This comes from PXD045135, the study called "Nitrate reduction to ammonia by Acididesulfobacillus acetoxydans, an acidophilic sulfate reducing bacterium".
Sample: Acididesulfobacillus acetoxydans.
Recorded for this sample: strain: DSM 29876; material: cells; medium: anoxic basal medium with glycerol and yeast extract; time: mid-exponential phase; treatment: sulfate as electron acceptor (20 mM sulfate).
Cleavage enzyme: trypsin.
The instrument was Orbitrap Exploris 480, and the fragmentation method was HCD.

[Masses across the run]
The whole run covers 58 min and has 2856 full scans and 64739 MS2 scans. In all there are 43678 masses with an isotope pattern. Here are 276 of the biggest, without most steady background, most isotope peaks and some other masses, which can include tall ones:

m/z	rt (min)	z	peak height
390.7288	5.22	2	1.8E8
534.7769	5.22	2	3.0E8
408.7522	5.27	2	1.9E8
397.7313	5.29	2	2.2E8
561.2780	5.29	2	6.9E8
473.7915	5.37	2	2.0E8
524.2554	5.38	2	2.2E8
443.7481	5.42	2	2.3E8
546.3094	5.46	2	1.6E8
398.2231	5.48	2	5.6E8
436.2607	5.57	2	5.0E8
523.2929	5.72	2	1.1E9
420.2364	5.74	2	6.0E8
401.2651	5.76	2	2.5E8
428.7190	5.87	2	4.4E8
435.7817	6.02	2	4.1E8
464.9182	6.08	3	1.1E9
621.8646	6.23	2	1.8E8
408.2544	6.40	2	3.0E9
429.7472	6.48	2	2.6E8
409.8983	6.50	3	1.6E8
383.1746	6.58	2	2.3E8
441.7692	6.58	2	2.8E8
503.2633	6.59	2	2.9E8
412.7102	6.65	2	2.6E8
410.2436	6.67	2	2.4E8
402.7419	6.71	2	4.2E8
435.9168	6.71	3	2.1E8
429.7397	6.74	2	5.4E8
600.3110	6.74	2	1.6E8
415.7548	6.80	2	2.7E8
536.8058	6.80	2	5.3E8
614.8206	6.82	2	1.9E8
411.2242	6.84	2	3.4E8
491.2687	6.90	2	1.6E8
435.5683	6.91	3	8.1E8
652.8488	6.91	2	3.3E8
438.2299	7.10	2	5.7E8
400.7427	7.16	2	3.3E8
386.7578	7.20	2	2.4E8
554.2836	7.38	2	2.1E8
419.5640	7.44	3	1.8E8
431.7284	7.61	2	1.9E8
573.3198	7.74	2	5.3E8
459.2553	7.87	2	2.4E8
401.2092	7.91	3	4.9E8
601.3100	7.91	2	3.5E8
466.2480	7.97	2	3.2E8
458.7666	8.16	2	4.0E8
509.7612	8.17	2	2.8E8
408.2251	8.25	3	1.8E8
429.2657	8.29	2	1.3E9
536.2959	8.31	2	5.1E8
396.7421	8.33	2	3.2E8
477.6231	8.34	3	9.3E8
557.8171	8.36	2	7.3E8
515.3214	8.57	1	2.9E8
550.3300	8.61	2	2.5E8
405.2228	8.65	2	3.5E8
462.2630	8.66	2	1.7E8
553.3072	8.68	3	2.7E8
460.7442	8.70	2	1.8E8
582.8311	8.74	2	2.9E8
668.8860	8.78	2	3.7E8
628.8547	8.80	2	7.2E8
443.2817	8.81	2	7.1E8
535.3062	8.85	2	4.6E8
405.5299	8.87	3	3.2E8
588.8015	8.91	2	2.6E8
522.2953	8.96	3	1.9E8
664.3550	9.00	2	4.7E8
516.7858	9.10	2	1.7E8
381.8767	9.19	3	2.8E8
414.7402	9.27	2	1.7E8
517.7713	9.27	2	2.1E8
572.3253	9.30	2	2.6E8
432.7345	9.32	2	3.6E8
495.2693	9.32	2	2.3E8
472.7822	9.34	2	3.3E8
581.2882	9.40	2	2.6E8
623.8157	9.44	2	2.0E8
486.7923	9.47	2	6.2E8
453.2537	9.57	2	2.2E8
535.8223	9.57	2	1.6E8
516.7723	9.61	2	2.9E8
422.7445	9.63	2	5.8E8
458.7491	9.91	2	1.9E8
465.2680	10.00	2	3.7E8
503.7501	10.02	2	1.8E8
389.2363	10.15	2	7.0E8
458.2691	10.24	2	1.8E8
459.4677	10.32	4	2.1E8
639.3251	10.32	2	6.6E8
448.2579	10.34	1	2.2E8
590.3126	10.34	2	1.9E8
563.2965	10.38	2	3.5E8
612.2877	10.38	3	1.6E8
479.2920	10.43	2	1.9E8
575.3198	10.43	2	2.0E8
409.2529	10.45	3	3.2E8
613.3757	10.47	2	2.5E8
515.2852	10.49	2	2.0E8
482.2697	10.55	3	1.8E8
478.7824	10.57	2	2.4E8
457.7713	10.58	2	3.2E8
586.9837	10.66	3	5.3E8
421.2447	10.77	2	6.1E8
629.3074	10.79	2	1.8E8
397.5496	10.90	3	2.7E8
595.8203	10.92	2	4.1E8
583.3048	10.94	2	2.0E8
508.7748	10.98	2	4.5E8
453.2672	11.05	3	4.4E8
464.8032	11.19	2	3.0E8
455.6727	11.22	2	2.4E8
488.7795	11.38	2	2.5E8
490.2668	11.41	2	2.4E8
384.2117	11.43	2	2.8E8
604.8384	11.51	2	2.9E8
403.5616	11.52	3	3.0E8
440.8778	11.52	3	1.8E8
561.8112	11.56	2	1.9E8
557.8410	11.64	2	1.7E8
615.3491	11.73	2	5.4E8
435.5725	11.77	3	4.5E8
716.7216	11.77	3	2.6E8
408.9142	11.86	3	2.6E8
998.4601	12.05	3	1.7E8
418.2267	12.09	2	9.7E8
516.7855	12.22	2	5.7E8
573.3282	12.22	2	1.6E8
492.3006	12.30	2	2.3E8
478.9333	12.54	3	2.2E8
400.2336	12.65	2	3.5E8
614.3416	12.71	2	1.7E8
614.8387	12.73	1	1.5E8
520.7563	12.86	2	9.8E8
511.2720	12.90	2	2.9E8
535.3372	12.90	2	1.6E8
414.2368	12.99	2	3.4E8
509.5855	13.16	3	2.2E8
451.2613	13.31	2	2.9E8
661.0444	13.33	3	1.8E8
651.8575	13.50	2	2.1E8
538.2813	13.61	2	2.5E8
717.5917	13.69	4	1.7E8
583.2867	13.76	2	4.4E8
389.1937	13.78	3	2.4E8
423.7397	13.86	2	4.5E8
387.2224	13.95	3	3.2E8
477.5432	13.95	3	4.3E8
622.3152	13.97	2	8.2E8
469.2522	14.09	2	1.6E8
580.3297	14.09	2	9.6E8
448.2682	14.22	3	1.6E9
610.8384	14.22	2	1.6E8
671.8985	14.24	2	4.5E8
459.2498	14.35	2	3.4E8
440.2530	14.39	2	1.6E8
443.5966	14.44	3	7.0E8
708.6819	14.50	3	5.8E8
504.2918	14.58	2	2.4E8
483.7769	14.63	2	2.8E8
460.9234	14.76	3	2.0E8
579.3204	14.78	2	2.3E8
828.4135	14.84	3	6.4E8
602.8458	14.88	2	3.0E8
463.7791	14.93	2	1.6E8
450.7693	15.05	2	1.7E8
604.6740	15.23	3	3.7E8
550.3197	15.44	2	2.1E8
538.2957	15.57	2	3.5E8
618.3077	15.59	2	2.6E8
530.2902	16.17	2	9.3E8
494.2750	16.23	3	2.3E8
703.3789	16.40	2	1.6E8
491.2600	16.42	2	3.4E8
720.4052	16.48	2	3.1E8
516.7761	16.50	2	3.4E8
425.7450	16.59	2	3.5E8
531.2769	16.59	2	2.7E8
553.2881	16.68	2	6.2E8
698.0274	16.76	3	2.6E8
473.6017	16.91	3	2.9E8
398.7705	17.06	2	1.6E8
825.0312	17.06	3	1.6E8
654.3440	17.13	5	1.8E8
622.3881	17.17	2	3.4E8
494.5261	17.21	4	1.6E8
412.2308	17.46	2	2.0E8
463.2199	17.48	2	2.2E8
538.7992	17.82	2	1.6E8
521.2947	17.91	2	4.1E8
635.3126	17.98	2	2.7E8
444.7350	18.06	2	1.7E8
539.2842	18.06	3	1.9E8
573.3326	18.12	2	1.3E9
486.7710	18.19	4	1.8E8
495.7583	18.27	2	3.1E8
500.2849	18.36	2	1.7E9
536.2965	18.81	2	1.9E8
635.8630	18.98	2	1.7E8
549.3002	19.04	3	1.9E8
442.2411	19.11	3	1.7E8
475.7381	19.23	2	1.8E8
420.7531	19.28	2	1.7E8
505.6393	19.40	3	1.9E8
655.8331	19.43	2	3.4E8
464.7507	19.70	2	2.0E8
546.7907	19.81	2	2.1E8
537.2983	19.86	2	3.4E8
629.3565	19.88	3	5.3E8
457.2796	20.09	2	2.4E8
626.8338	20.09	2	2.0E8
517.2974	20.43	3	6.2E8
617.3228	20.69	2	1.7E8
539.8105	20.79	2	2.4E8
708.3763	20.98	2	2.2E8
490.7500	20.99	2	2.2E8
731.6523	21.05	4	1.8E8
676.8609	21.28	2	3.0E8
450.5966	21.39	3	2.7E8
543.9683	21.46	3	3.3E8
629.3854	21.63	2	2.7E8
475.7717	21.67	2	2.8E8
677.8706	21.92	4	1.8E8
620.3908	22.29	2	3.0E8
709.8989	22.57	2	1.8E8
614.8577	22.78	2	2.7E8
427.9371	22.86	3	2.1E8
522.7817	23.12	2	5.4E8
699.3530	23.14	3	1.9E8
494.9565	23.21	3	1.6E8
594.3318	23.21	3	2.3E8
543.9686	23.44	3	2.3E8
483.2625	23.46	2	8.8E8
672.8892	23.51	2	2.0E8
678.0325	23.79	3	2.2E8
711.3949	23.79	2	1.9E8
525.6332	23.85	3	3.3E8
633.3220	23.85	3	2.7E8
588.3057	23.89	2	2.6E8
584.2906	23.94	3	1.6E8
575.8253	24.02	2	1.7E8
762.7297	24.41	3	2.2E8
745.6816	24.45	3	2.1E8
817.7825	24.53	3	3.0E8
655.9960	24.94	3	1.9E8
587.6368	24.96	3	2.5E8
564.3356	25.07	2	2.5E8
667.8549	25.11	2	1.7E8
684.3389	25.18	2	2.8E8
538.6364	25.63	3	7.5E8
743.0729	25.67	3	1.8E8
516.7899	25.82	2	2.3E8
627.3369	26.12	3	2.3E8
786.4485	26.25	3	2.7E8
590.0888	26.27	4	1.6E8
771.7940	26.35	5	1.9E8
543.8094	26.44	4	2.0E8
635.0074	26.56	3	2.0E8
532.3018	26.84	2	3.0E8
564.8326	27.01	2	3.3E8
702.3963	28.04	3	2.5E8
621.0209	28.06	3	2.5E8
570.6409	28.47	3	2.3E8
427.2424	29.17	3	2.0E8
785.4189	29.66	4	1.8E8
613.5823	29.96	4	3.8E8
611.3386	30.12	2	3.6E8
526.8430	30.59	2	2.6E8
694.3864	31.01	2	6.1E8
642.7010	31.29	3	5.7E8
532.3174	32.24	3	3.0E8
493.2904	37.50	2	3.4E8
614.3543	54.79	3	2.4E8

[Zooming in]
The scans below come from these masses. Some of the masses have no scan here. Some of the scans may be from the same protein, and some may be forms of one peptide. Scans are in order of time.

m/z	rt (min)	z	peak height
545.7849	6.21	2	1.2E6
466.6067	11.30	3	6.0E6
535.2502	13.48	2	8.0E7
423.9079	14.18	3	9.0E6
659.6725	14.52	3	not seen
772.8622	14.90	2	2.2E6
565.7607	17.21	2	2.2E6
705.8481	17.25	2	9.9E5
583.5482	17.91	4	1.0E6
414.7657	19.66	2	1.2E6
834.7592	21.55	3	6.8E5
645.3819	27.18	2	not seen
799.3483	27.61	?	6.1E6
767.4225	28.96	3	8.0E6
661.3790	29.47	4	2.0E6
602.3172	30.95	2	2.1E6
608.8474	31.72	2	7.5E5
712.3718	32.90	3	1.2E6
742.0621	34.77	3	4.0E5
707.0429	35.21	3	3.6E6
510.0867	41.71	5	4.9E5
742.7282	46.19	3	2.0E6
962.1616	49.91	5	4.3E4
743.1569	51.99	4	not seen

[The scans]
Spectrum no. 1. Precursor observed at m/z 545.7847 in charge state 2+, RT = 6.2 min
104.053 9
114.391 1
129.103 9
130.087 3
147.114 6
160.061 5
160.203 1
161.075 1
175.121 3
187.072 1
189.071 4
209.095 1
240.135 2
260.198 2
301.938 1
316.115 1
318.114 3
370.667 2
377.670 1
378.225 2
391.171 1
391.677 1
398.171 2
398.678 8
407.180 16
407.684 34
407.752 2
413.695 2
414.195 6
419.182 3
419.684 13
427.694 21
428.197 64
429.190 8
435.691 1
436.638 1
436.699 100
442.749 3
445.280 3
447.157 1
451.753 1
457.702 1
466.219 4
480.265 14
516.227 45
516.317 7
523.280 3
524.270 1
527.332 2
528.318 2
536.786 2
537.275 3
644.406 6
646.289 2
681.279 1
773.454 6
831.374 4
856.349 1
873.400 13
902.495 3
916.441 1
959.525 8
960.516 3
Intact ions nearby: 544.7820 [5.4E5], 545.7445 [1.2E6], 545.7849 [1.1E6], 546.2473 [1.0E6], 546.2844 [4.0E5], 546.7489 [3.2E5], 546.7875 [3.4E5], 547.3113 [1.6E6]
Proposed sequence: MGEEKAGQIK
Certainty: 99%
Lower-ranked matches: none found
Source protein: AP endonuclease 2 (DEACI_1748, A0A8S0XZU9)
Interpreted peaks: M immonium 104.053 | y1-H2O 129.103 | y1-NH3 130.087 | y1 147.114 | a2 161.075 | b2 189.071 | y2 260.198 | internal GEE 316.115 | b3 318.114 | y7-H2O++ 378.225 | b8-H2O++ 407.180 | y8-H2O++ 442.749 | y4 445.280 | b4 447.157 | y8++ 451.753 | y9++ 480.265 | y5 516.317 | parent-H2O++ 536.786 | parent-NH3++ 537.275 | y6 644.406 | b6 646.289 | y7 773.454 | b8 831.374 | y8 902.495 | y9 959.525

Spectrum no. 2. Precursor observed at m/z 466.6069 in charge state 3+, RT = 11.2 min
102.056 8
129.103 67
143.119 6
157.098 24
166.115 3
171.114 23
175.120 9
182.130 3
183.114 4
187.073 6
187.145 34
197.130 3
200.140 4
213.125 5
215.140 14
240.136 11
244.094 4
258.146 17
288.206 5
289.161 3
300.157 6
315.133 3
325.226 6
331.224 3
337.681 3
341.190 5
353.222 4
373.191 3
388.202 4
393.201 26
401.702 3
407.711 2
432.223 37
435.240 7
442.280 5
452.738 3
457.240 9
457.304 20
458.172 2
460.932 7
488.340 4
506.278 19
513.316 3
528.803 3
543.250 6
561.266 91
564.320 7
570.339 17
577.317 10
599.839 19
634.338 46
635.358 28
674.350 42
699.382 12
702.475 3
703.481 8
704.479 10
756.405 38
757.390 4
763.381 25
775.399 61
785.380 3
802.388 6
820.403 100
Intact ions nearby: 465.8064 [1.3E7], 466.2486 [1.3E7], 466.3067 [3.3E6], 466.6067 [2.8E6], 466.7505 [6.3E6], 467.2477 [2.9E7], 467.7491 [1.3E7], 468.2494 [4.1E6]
Proposed sequence: KAAAQALAGLGDRR
Certainty: 90%
Lower-ranked matches: none found
Source protein: HEAT repeat protein (DEACI_2826, A0A8S0Y3U3)
Interpreted peaks: y2++ 166.115 | y1 175.120 | b2-H2O 182.130 | b2-NH3 183.114 | b2 200.140 | y2 331.224 | parent-NH3+++ 460.932 | y10++ 528.803 | y11++ 564.320 | y12++ 599.839 | y13++ 635.358
Probable co-eluting peptide: IGEGAAM[+15.9949]IR, 2+, precursor 467.25. Ions: b2 171.114 | y2 288.206 | b3 300.157 | y3 435.240 | y4 506.278 | y5 577.317 | y6 634.338 | y7 763.381 | y8 820.403

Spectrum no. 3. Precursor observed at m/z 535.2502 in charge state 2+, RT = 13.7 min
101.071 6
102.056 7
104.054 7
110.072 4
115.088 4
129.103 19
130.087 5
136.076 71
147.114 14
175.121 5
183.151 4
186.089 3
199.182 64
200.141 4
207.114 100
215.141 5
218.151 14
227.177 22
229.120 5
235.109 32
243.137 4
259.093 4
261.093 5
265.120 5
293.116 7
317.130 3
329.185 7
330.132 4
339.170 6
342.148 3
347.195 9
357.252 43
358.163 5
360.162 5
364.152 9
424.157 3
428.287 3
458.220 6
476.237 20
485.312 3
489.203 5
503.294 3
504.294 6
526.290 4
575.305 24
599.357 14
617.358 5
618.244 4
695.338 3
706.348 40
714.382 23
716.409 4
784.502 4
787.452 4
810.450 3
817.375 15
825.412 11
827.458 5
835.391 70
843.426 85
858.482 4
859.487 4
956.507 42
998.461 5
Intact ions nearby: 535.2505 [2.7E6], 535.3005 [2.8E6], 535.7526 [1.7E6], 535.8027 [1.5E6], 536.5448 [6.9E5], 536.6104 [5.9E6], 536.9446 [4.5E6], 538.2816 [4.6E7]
Proposed sequence: AYEMVEEAK
Certainty: 99%
Lower-ranked matches: none found
Source protein: CRISPR type III-B/RAMP module-associated protein Cmr5 (DEACI_0429, A0A8S0WHN3)
Interpreted peaks: E immonium 102.056 | M immonium 104.054 | y1-H2O 129.103 | y1-NH3 130.087 | Y immonium 136.076 | y1 147.114 | y2-H2O 200.141 | a2 207.114 | y2 218.151 | internal VE 229.120 | b2 235.109 | internal EE 259.093 | internal EM 261.093 | internal YE-CO 265.120 | internal YE 293.116 | y3-H2O 329.185 | internal EEA 330.132 | internal EMV-H2O 342.148 | y3 347.195 | internal VEE 358.163 | internal EMV 360.162 | b3 364.152 | internal YEM 424.157 | y4 476.237 | internal EMVE 489.203 | y5 575.305 | y6 706.348 | y7-H2O 817.375 | y7 835.391 | y8 998.461
Probable co-eluting peptide: ILEDNGAPIK, 2+, precursor 535.30. Ions: b2 227.177 | y3 357.252 | y4 428.287 | y5 485.312 | y6 599.357 | y7 714.382 | y8 843.426 | y9 956.507

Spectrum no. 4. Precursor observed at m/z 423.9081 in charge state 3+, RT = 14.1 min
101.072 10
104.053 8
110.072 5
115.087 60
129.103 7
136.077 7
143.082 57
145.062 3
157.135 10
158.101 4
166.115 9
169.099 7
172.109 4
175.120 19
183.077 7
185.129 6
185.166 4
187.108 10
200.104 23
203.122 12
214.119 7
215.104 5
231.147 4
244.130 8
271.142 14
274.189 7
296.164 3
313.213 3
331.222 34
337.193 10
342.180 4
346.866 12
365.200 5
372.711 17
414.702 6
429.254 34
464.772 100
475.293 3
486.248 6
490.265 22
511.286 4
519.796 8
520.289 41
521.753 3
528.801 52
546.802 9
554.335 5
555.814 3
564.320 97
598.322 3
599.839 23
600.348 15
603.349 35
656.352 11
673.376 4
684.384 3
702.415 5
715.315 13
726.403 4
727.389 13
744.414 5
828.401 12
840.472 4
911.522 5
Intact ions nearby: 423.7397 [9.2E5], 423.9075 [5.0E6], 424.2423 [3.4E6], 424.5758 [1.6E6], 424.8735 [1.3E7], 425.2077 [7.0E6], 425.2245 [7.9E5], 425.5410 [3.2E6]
Against scan 2, this peptide measures about 128.10 Da lighter. The peaks in common include that scan's y1, y2, y2++, y10++, y11++ and y12++.
Proposed sequence: AAAQALAGLGDRR
Certainty: 99%
Lower-ranked matches: none found
Source protein: HEAT repeat protein (DEACI_2826, A0A8S0Y3U3)
Interpreted peaks: Q immonium 101.072 | a2 115.087 | b2 143.082 | internal AL-CO 157.135 | y2++ 166.115 | internal AQ-CO 172.109 | y1 175.120 | internal AL 185.129 | internal AQ 200.104 | b3 214.119 | internal AAQ 271.142 | y2-H2O 313.213 | y2 331.222 | y6++ 337.193 | b4 342.180 | y7++ 372.711 | y8++ 429.254 | y9++ 464.772 | y4-NH3 486.248 | y10-H2O++ 519.796 | y10-NH3++ 520.289 | y10++ 528.801 | y11++ 564.320 | y12++ 599.839 | y6-NH3 656.352 | y6 673.376 | y7-H2O 726.403 | y7-NH3 727.389 | y7 744.414 | y8-NH3 840.472
Probable co-eluting peptide: SGVLSEVR, 2+, precursor 423.74. Ions: b2 145.062 | b3 244.130 | y2 274.189 | y4 490.265 | y5 603.349 | y6 702.415

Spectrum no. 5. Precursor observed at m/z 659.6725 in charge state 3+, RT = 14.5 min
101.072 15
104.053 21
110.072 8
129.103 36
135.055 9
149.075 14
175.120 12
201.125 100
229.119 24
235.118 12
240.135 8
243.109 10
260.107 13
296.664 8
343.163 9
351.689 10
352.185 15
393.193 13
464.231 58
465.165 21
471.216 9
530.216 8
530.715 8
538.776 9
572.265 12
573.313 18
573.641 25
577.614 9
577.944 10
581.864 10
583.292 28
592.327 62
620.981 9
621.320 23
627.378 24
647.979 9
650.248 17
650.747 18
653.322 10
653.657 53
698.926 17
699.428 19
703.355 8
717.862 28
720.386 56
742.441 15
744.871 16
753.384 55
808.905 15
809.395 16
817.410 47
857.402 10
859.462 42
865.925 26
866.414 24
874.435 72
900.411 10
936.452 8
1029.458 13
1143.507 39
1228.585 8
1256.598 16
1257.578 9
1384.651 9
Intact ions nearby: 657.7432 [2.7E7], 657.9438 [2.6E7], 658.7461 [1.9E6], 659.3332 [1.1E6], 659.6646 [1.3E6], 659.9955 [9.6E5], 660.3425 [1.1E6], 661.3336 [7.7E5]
Proposed sequence: no reliable match
Part of the spectrum fits: DLNQASRDENIQKAMSR, 3+, precursor 659.33. Ions: y1 175.120 | b2 229.119 | b3 343.163 | y3 393.193 | y4 464.231 | b4 471.216 | y5 592.327 | y6 720.386 | b8 900.411 | b9 1029.458 | b10 1143.507 | b12 1384.651

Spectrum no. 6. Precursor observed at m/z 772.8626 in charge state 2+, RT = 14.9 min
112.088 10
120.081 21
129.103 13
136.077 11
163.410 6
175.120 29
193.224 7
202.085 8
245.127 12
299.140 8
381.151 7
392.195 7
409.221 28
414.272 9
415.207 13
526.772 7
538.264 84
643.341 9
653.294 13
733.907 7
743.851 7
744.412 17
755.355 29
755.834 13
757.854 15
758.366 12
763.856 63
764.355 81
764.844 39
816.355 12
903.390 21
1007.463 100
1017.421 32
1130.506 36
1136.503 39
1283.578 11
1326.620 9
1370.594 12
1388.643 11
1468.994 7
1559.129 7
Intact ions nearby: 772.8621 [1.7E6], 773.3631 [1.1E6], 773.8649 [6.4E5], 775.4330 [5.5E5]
Proposed sequence: SNGRLNSYDEFSR
Certainty: 99%
Lower-ranked matches: none found
Source protein: AP endonuclease 2 (DEACI_1748, A0A8S0XZU9)
Interpreted peaks: R-NH3 immonium 112.088 | F immonium 120.081 | Y immonium 136.077 | y1 175.120 | b2 202.085 | y2-NH3 245.127 | y3-NH3 392.195 | y3 409.221 | b4 415.207 | y4 538.264 | y5 653.294 | parent-H2O++ 763.856 | parent-NH3++ 764.355 | y6 816.355 | y7 903.390 | b9 1007.463 | y8 1017.421 | y9 1130.506 | b10 1136.503 | b11 1283.578 | y11-NH3 1326.620 | b12 1370.594

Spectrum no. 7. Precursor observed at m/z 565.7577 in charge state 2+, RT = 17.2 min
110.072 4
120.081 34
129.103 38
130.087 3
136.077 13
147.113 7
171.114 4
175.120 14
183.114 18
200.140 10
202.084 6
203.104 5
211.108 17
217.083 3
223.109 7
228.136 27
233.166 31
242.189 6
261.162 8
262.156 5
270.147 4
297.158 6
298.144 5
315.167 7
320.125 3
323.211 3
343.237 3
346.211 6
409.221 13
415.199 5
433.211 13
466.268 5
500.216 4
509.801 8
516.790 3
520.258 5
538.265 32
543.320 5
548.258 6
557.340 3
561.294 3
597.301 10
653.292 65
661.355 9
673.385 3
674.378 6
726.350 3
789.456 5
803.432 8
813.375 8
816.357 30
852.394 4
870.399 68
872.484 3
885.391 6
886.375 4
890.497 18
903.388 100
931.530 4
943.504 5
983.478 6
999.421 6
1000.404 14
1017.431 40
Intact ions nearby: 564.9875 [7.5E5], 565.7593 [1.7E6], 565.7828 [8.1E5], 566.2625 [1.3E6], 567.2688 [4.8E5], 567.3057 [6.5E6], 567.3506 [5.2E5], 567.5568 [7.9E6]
Relative to scan 6, this peptide measures about 414.21 Da lighter. Shared peaks include that scan's y1, y3, y4, y5, y6, y7 and y8.
Proposed sequence: LNSYDEFSR
Certainty: 90%
Lower-ranked matches: none found
Source protein: AP endonuclease 2 (DEACI_1748, A0A8S0XZU9)
Interpreted peaks: F immonium 120.081 | Y immonium 136.077 | y1 175.120 | a2 200.140 | internal NS 202.084 | b2-NH3 211.108 | b2 228.136 | b3-H2O 297.158 | b3-NH3 298.144 | b3 315.167 | y3 409.221 | y8-H2O++ 500.216 | y4-H2O 520.258 | y4 538.265 | y5 653.292 | y6 816.357 | y7 903.388 | y8-H2O 999.421 | y8-NH3 1000.404 | y8 1017.431
Probable co-eluting peptide: FLGSESYTAR, 2+, precursor 565.78. Ions: b2 261.162 | y5 597.301 | y6 726.350 | y7 813.375 | y8 870.399 | y9 983.478

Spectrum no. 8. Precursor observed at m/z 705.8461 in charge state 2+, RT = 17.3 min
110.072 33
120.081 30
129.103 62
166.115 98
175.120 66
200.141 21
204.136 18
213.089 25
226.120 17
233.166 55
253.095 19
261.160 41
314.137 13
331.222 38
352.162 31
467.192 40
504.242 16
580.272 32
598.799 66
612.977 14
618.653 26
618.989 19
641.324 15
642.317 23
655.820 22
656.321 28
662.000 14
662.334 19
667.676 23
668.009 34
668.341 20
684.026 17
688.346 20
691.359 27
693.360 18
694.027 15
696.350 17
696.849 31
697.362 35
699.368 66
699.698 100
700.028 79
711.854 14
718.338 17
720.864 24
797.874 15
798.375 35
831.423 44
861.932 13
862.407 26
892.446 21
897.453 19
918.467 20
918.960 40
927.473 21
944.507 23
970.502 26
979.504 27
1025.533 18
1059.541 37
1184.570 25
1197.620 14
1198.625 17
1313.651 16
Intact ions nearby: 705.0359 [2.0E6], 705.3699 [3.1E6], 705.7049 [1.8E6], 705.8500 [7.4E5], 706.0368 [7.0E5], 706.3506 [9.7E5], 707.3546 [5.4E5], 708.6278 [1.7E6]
Proposed sequence: DVHDIIVDNGEGK
Certainty: 90%
Lower-ranked matches: none found
Source protein: 5-dehydro-4-deoxy-D-glucuronate isomerase (DEACI_0487, A0A8S0WRE0)
Interpreted peaks: H immonium 110.072 | y1-H2O 129.103 | y2 204.136 | b3 352.162 | b4 467.192 | y5 504.242 | b5 580.272 | y11++ 598.799 | b6 693.360 | parent-H2O++ 696.849 | y7 718.338 | y8 831.423 | y9-NH3 927.473 | y9 944.507 | y10 1059.541

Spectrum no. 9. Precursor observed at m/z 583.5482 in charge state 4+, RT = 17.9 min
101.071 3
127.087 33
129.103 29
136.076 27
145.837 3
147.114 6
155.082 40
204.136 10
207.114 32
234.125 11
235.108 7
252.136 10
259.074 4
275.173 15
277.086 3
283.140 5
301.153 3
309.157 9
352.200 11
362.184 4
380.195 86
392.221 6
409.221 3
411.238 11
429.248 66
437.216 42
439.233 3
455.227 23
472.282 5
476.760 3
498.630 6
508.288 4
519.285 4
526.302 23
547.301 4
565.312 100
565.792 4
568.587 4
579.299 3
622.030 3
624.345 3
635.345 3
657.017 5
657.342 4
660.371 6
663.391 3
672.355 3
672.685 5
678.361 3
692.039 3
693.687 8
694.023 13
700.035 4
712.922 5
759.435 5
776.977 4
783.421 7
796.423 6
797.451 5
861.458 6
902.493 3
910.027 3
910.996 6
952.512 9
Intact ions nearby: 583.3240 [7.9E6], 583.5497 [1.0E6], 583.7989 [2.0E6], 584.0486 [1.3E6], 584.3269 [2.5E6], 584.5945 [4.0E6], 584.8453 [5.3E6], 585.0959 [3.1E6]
Proposed sequence: AYEM[+15.9949]VEEAKQALGVDDKKYK
Certainty: 90%
Lower-ranked matches: none found
Source protein: CRISPR type III-B/RAMP module-associated protein Cmr5 (DEACI_0429, A0A8S0WHN3)
Interpreted peaks: Q immonium 101.071 | y1-H2O 129.103 | Y immonium 136.076 | y1 147.114 | a2 207.114 | b2 235.108 | y4-NH3++ 275.173 | y8++ 476.760 | y5-H2O 663.391 | y6 796.423 | y15++ 861.458 | y16++ 910.996 | y8 952.512

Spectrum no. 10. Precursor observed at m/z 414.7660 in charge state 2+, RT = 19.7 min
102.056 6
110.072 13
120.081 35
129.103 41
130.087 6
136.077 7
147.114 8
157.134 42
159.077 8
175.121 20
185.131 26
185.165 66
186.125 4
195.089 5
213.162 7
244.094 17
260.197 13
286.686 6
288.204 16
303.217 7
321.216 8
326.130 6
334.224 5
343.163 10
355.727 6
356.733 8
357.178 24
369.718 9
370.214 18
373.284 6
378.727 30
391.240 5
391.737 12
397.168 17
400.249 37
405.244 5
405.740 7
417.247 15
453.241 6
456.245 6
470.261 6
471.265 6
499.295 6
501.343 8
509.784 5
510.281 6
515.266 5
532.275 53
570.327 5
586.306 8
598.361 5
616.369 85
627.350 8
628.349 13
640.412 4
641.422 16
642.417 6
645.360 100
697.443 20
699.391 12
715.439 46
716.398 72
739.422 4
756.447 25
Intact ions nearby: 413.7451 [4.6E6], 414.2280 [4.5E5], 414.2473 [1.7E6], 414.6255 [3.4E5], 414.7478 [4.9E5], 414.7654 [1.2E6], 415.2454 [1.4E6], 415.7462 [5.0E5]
Proposed sequence: LVDQLLK
Certainty: 99%
Lower-ranked matches: none found
Source protein: Flavin-dependent thymidylate synthase (thyX, A0A8S0WLM2)
Interpreted peaks: y1-H2O 129.103 | y1-NH3 130.087 | y1 147.114 | a2 185.165 | b2 213.162 | y2 260.197 | internal VDQ 343.163 | internal DQL 357.178 | y3 373.284 | b4 456.245 | internal DQLL 470.261 | y4 501.343 | y5-H2O 598.361 | y5 616.369 | y6 715.439

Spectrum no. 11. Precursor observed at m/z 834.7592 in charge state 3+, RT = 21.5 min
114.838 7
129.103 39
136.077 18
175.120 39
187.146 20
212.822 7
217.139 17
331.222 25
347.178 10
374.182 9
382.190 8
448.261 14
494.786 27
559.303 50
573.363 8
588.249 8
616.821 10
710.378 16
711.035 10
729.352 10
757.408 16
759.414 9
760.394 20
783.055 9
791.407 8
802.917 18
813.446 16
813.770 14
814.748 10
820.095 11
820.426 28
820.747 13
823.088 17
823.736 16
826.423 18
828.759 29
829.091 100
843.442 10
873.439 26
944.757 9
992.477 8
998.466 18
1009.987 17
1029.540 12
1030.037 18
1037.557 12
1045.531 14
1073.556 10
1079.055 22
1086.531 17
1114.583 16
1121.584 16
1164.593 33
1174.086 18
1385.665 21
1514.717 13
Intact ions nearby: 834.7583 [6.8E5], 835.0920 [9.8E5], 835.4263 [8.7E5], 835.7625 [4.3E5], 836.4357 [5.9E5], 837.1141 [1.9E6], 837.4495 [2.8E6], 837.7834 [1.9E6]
Proposed sequence: MLELNRPEWTDEKTGELERR
Certainty: 90%
Lower-ranked matches: none found
Source protein: HEAT repeat protein (DEACI_2826, A0A8S0Y3U3)
Interpreted peaks: y1 175.120 | a2 217.139 | y2 331.222 | b3 374.182 | y8++ 494.786 | y9++ 559.303 | y10++ 616.821 | b6 757.408 | y6 759.414 | y12++ 760.394 | parent-H2O+++ 828.759 | parent-NH3+++ 829.091 | y7-NH3 843.442 | y14++ 873.439 | b18++ 1086.531 | b19++ 1164.593 | b11 1385.665 | b12 1514.717

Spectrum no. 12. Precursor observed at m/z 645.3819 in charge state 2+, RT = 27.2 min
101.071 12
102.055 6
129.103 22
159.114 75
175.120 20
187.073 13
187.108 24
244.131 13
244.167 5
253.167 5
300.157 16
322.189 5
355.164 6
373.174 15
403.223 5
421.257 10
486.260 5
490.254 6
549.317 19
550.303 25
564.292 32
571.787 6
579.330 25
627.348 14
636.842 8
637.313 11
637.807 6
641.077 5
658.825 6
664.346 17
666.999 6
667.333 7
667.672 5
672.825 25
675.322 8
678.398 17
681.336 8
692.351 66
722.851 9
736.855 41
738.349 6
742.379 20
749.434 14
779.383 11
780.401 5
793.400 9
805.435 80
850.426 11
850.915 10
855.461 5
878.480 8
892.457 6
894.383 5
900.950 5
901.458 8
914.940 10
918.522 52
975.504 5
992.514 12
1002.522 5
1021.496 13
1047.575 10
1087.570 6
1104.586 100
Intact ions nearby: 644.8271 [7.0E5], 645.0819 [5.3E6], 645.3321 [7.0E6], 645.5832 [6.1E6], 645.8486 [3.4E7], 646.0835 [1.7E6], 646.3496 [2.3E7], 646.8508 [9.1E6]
Proposed sequence: no peptide assigned
Part of the spectrum fits: LREIDDLFGGR, 2+, precursor 645.85. Ions: y1 175.120 | y5 549.317 | b5 627.348 | y6 664.346 | b7 855.461 | y8 892.457 | b8 1002.522 | y9 1021.496

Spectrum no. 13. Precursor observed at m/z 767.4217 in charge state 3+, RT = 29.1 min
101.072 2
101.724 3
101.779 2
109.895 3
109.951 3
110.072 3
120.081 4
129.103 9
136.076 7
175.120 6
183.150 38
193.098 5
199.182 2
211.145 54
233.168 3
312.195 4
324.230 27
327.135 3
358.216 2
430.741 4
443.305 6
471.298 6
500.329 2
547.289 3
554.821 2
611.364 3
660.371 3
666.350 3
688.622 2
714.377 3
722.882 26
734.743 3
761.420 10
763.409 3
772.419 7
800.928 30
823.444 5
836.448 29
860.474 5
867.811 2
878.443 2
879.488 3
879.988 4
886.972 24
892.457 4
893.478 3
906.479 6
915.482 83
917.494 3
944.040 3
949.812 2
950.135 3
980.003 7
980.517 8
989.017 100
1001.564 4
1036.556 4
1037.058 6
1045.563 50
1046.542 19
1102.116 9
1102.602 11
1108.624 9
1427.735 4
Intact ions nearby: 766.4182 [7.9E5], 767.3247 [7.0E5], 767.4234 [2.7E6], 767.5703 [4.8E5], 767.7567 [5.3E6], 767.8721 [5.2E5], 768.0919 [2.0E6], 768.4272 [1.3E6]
Proposed sequence: PLLFGTAGVPLSATDRSSQGGIR
Certainty: 99%
Lower-ranked matches: none found
Source protein: AP endonuclease 2 (DEACI_1748, A0A8S0XZU9)
Interpreted peaks: Q immonium 101.072 | F immonium 120.081 | y1 175.120 | a2 183.150 | b2 211.145 | b3 324.230 | y8++ 430.741 | a4 443.305 | b4 471.298 | b6-H2O 611.364 | y14-NH3++ 714.377 | y14++ 722.882 | parent-H2O+++ 761.420 | y15-H2O++ 763.409 | y15++ 772.419 | y16++ 800.928 | y17++ 836.448 | y8 860.474 | y18++ 886.972 | y19-H2O++ 906.479 | y19++ 915.482 | y20-H2O++ 980.003 | y20++ 989.017 | y21-H2O++ 1036.556 | y21-H2O++ isotope 1037.058 | y21++ 1045.563 | y14-NH3 1427.735

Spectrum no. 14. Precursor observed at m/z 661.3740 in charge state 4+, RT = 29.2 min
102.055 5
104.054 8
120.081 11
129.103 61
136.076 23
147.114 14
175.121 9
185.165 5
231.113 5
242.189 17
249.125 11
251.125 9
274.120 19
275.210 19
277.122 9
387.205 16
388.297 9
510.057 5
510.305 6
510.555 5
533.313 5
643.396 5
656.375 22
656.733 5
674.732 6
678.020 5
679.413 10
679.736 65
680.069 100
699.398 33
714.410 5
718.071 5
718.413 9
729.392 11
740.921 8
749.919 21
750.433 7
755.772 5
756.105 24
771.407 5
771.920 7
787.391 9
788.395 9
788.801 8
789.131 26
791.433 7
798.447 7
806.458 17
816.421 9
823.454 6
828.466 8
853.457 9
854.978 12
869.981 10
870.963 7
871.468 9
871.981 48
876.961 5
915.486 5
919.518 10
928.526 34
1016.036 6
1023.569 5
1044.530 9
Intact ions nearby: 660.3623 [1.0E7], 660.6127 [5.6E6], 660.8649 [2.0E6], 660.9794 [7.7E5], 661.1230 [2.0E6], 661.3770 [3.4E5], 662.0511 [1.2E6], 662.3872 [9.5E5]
Proposed sequence: not identified

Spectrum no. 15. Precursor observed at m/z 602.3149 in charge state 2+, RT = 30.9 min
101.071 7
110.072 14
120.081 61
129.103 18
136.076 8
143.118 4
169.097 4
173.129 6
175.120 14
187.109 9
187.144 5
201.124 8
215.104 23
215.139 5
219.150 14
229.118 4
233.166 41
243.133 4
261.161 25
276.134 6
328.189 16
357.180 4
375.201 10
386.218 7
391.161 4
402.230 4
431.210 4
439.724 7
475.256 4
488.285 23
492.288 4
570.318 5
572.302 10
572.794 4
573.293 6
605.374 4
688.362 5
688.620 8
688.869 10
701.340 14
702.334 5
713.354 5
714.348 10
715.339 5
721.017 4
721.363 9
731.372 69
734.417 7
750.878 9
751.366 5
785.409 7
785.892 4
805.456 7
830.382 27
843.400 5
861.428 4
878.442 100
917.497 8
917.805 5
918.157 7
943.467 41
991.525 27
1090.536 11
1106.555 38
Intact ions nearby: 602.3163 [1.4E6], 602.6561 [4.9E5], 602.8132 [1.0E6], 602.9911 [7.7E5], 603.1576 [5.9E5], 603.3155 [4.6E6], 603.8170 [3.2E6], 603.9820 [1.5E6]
Proposed sequence: IFLEEWGGPR
Certainty: 99%
Lower-ranked matches: none found
Source protein: HEAT repeat protein (DEACI_2826, A0A8S0Y3U3)
Interpreted peaks: F immonium 120.081 | y1 175.120 | a2 233.166 | b2 261.161 | y4 386.218 | y5 572.302 | y6 701.340 | y7 830.382 | y8 943.467 | y9 1090.536

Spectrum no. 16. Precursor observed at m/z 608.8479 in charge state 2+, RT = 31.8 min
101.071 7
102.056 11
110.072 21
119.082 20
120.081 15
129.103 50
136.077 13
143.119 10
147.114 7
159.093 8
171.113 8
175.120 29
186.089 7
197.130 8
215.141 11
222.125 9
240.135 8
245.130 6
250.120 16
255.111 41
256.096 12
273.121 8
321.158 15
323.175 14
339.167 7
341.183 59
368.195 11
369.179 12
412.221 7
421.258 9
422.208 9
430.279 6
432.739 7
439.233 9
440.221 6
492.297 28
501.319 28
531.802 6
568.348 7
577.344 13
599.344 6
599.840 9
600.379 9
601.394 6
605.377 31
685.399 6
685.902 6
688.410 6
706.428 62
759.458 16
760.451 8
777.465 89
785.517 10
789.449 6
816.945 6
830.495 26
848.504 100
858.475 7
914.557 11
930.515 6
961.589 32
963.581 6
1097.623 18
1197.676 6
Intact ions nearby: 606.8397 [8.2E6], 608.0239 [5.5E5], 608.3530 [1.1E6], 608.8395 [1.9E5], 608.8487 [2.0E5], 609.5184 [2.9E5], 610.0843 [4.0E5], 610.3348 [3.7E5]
Proposed sequence: TN[-17.0265]GLAATLAFVR
Certainty: 40%
Lower-ranked matches: none found
Source protein: CRISPR type III-B/RAMP module-associated protein Cmr5 (DEACI_0429, A0A8S0WHN3), if the peptide is right
Interpreted peaks: F immonium 120.081 | internal GL-CO 143.119 | internal GL 171.113 | y1 175.120 | internal TL-H2O 197.130 | internal TL 215.141 | b3 256.096 | internal N[-17.0265]GLA 339.167 | a4 341.183 | b4 369.179 | a5 412.221 | y3 421.258 | b5-H2O 422.208 | b5 440.221 | y4 492.297 | parent-H2O++ 599.840 | y5 605.377 | y6 706.428 | y7-H2O 759.458 | y7 777.465 | y8-H2O 830.495 | y8 848.504 | y9 961.589 | y11-H2O 1097.623

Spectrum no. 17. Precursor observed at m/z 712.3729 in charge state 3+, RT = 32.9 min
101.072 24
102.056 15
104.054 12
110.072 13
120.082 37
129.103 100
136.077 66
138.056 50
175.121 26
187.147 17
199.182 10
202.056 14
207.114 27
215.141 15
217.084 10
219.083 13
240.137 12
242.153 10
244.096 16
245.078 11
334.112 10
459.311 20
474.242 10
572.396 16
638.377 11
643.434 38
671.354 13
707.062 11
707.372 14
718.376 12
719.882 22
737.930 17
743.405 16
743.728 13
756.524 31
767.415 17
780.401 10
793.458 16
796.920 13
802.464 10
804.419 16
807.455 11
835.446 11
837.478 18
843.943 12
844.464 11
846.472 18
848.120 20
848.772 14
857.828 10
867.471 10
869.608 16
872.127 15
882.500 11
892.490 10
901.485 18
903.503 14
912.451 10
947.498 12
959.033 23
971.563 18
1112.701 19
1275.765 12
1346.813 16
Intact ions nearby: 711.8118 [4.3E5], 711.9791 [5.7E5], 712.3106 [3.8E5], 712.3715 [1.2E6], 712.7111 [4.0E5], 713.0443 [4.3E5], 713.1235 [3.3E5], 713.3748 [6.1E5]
Proposed sequence: AM[+15.9949]DQAQQAYNELLALGVKR
Certainty: 99%
Lower-ranked matches: none found
Source protein: Flavin-dependent thymidylate synthase (thyX, A0A8S0WLM2)
Interpreted peaks: Q immonium 101.072 | E immonium 102.056 | M immonium 104.054 | Y immonium 136.077 | y1 175.121 | b2 219.083 | internal ALG 242.153 | b3 334.112 | y4 459.311 | y5 572.396 | y11++ 638.377 | y6 643.434 | y13++ 737.930 | y7 756.524 | y14-NH3++ 793.458 | y15++ 837.478 | y8 869.608 | y16-H2O++ 892.490 | y17++ 959.033 | y10 1112.701 | y11 1275.765 | y12 1346.813

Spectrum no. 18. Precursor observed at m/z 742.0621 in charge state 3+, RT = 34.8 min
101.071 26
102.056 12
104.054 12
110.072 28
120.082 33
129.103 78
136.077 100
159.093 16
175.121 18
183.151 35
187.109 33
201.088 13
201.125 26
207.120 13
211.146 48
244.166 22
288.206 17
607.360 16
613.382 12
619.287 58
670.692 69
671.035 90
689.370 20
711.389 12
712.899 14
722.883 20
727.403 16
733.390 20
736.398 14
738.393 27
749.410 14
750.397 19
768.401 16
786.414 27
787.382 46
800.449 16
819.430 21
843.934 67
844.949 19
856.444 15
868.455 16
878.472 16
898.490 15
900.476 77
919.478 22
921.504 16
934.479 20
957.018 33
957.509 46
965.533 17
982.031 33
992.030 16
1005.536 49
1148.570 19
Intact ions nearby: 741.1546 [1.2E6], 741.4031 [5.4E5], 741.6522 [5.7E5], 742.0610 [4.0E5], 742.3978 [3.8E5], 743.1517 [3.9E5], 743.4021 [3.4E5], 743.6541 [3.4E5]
Proposed sequence: DVPLLDQDDTLAEGVAQLRR
Certainty: 90%
Lower-ranked matches: none found
Source protein: Acetoacetate metabolism regulatory protein AtoC (DEACI_1948, A0A8S0WNF3)
Interpreted peaks: Q immonium 101.071 | E immonium 102.056 | y1 175.121 | a2 187.109 | y11++ 607.360 | y14++ 786.414 | y15++ 843.934 | y16++ 900.476 | y17++ 957.018 | y18++ 1005.536

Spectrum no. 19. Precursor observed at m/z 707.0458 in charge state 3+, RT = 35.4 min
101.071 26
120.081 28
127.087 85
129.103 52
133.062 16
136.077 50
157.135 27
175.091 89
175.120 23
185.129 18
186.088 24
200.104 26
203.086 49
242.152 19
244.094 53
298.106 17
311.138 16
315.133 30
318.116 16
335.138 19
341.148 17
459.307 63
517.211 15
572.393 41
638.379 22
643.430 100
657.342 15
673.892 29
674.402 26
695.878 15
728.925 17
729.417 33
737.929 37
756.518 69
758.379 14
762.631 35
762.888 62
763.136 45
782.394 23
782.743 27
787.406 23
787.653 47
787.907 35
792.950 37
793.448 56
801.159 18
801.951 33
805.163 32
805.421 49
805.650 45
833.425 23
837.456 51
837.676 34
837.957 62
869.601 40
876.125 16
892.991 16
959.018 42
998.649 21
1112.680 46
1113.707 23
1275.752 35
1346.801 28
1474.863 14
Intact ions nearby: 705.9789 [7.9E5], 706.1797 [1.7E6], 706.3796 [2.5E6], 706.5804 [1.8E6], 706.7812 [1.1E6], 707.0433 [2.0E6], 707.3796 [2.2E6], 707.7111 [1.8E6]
Against scan 17, this peptide measures about 15.98 Da lighter. Shared peaks include scan 17's y7, y8, y10, y11, y11++, y12, y13++ and y17++.
Proposed sequence: AMDQAQQAYNELLALGVKR
Certainty: 99%
Lower-ranked matches: none found
Source protein: Flavin-dependent thymidylate synthase (thyX, A0A8S0WLM2)
Interpreted peaks: Q immonium 101.071 | Y immonium 136.077 | internal LA-CO 157.135 | a2 175.091 | y1 175.120 | internal LA 185.129 | internal QA 200.104 | b2 203.086 | internal ALG 242.152 | internal DQ 244.094 | internal DQA 315.133 | b3 318.116 | y4 459.307 | b5 517.211 | y5 572.393 | y11++ 638.379 | y6 643.430 | y12++ 673.892 | y13-H2O++ 728.925 | y13-NH3++ 729.417 | y13++ 737.929 | y7 756.518 | y14-H2O++ 792.950 | y14-NH3++ 793.448 | y14++ 801.951 | y8 869.601 | y16-NH3++ 892.991 | y17++ 959.018 | y9 998.649 | y10 1112.680 | y11 1275.752 | y12 1346.801 | y13 1474.863

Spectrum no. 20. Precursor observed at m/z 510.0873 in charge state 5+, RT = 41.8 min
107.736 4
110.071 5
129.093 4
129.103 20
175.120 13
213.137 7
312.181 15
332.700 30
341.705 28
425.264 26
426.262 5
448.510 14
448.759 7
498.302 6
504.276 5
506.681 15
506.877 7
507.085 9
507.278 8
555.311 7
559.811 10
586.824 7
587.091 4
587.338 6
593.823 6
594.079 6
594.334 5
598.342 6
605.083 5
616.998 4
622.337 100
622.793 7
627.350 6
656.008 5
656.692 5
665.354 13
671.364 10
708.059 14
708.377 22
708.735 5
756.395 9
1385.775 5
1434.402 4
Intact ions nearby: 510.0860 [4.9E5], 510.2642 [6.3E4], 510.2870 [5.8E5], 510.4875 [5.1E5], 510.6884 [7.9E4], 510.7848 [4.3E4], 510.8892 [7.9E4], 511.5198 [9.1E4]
Proposed sequence: not identified

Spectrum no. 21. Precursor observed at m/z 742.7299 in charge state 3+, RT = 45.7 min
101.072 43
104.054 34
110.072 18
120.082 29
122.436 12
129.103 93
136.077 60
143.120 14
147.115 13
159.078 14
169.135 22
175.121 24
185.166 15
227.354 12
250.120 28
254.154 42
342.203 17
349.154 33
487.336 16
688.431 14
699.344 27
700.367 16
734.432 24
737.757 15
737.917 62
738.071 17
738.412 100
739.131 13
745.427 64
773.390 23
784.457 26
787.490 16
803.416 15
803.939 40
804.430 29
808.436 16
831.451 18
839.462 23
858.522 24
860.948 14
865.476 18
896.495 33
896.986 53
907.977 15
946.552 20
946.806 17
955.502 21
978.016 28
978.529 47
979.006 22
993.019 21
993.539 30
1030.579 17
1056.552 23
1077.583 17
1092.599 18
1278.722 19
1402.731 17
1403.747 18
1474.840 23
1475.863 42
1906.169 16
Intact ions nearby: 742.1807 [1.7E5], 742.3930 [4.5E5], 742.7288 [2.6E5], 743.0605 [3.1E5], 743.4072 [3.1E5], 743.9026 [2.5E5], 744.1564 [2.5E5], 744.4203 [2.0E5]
Proposed sequence: no peptide assigned

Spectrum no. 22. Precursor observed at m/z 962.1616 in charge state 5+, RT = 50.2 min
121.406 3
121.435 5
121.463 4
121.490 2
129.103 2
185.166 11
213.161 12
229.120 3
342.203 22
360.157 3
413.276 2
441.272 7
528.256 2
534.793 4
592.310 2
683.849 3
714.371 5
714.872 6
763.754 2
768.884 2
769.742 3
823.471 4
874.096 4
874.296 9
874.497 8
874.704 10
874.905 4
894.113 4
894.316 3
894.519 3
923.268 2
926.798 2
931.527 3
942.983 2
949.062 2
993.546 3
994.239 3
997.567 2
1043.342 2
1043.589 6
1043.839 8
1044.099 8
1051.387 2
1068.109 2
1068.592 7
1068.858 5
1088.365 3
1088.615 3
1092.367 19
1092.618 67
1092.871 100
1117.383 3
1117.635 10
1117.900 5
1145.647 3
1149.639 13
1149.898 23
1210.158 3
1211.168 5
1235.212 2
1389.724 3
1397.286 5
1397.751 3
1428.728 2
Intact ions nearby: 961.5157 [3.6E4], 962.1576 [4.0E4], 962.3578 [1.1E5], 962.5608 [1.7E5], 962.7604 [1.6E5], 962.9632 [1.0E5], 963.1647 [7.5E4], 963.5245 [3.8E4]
Proposed sequence: none found

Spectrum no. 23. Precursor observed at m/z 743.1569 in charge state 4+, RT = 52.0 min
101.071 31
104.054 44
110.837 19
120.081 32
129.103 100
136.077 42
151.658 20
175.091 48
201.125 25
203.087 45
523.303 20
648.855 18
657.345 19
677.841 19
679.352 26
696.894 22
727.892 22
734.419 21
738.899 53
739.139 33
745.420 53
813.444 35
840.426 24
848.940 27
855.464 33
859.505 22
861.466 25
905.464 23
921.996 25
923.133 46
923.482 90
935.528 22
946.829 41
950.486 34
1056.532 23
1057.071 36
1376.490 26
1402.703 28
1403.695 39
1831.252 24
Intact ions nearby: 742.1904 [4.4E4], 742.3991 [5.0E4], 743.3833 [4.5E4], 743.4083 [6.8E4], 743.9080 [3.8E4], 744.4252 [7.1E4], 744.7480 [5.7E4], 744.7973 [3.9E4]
Proposed sequence: unknown

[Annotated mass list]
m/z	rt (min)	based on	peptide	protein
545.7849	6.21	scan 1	MGEEKAGQIK	AP endonuclease 2 (A0A8S0XZU9)
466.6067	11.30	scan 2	KAAAQALAGLGDRR	HEAT repeat protein (A0A8S0Y3U3)
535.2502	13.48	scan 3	AYEMVEEAK	CRISPR type III-B/RAMP module-associated protein Cmr5 (A0A8S0WHN3)
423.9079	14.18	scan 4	AAAQALAGLGDRR	HEAT repeat protein (A0A8S0Y3U3)
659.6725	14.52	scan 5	no label	-
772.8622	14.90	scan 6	SNGRLNSYDEFSR	AP endonuclease 2 (A0A8S0XZU9)
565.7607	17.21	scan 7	LNSYDEFSR	AP endonuclease 2 (A0A8S0XZU9)
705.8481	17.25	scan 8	DVHDIIVDNGEGK	5-dehydro-4-deoxy-D-glucuronate isomerase (A0A8S0WRE0)
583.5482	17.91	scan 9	AYEM[+15.9949]VEEAKQALGVDDKKYK	CRISPR type III-B/RAMP module-associated protein Cmr5 (A0A8S0WHN3)
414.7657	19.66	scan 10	LVDQLLK	thyX
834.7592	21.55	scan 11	MLELNRPEWTDEKTGELERR	HEAT repeat protein (A0A8S0Y3U3)
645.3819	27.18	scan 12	no label	-
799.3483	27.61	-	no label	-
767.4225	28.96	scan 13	PLLFGTAGVPLSATDRSSQGGIR	AP endonuclease 2 (A0A8S0XZU9)
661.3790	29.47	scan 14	no label	-
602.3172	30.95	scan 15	IFLEEWGGPR	HEAT repeat protein (A0A8S0Y3U3)
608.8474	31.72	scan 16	TN[-17.0265]GLAATLAFVR (only a guess)	CRISPR type III-B/RAMP module-associated protein Cmr5 (A0A8S0WHN3), if the peptide is right
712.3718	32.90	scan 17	AM[+15.9949]DQAQQAYNELLALGVKR	thyX
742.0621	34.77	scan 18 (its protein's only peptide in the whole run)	DVPLLDQDDTLAEGVAQLRR	Acetoacetate metabolism regulatory protein AtoC (A0A8S0WNF3) (rests on one peptide)
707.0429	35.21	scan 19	AMDQAQQAYNELLALGVKR	thyX
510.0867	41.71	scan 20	no label	-
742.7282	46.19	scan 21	no label	-
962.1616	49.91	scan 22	no label	-
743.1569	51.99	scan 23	no label	-

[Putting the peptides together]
- Scans 1, 6, 7 and 13: 4 peptides of AP endonuclease 2 (DEACI_1748, A0A8S0XZU9). These scans cover residues 43-65, 85-94 and 223-235 of its 324 residues.
- Scans 2, 4, 11 and 15: 4 peptides of HEAT repeat protein (DEACI_2826, A0A8S0Y3U3). These scans cover residues 1-20, 24-33 and 415-428 of its 460 residues.
- Scans 3 and 9: 2 peptides of CRISPR type III-B/RAMP module-associated protein Cmr5 (DEACI_0429, A0A8S0WHN3). These scans cover residues 20-39 of its 142 residues. Scan 16 may belong here too.
- Scans 10, 17 and 19: 2 peptides of Flavin-dependent thymidylate synthase (thyX, A0A8S0WLM2). These scans cover residues 45-51 and 125-143 of its 210 residues.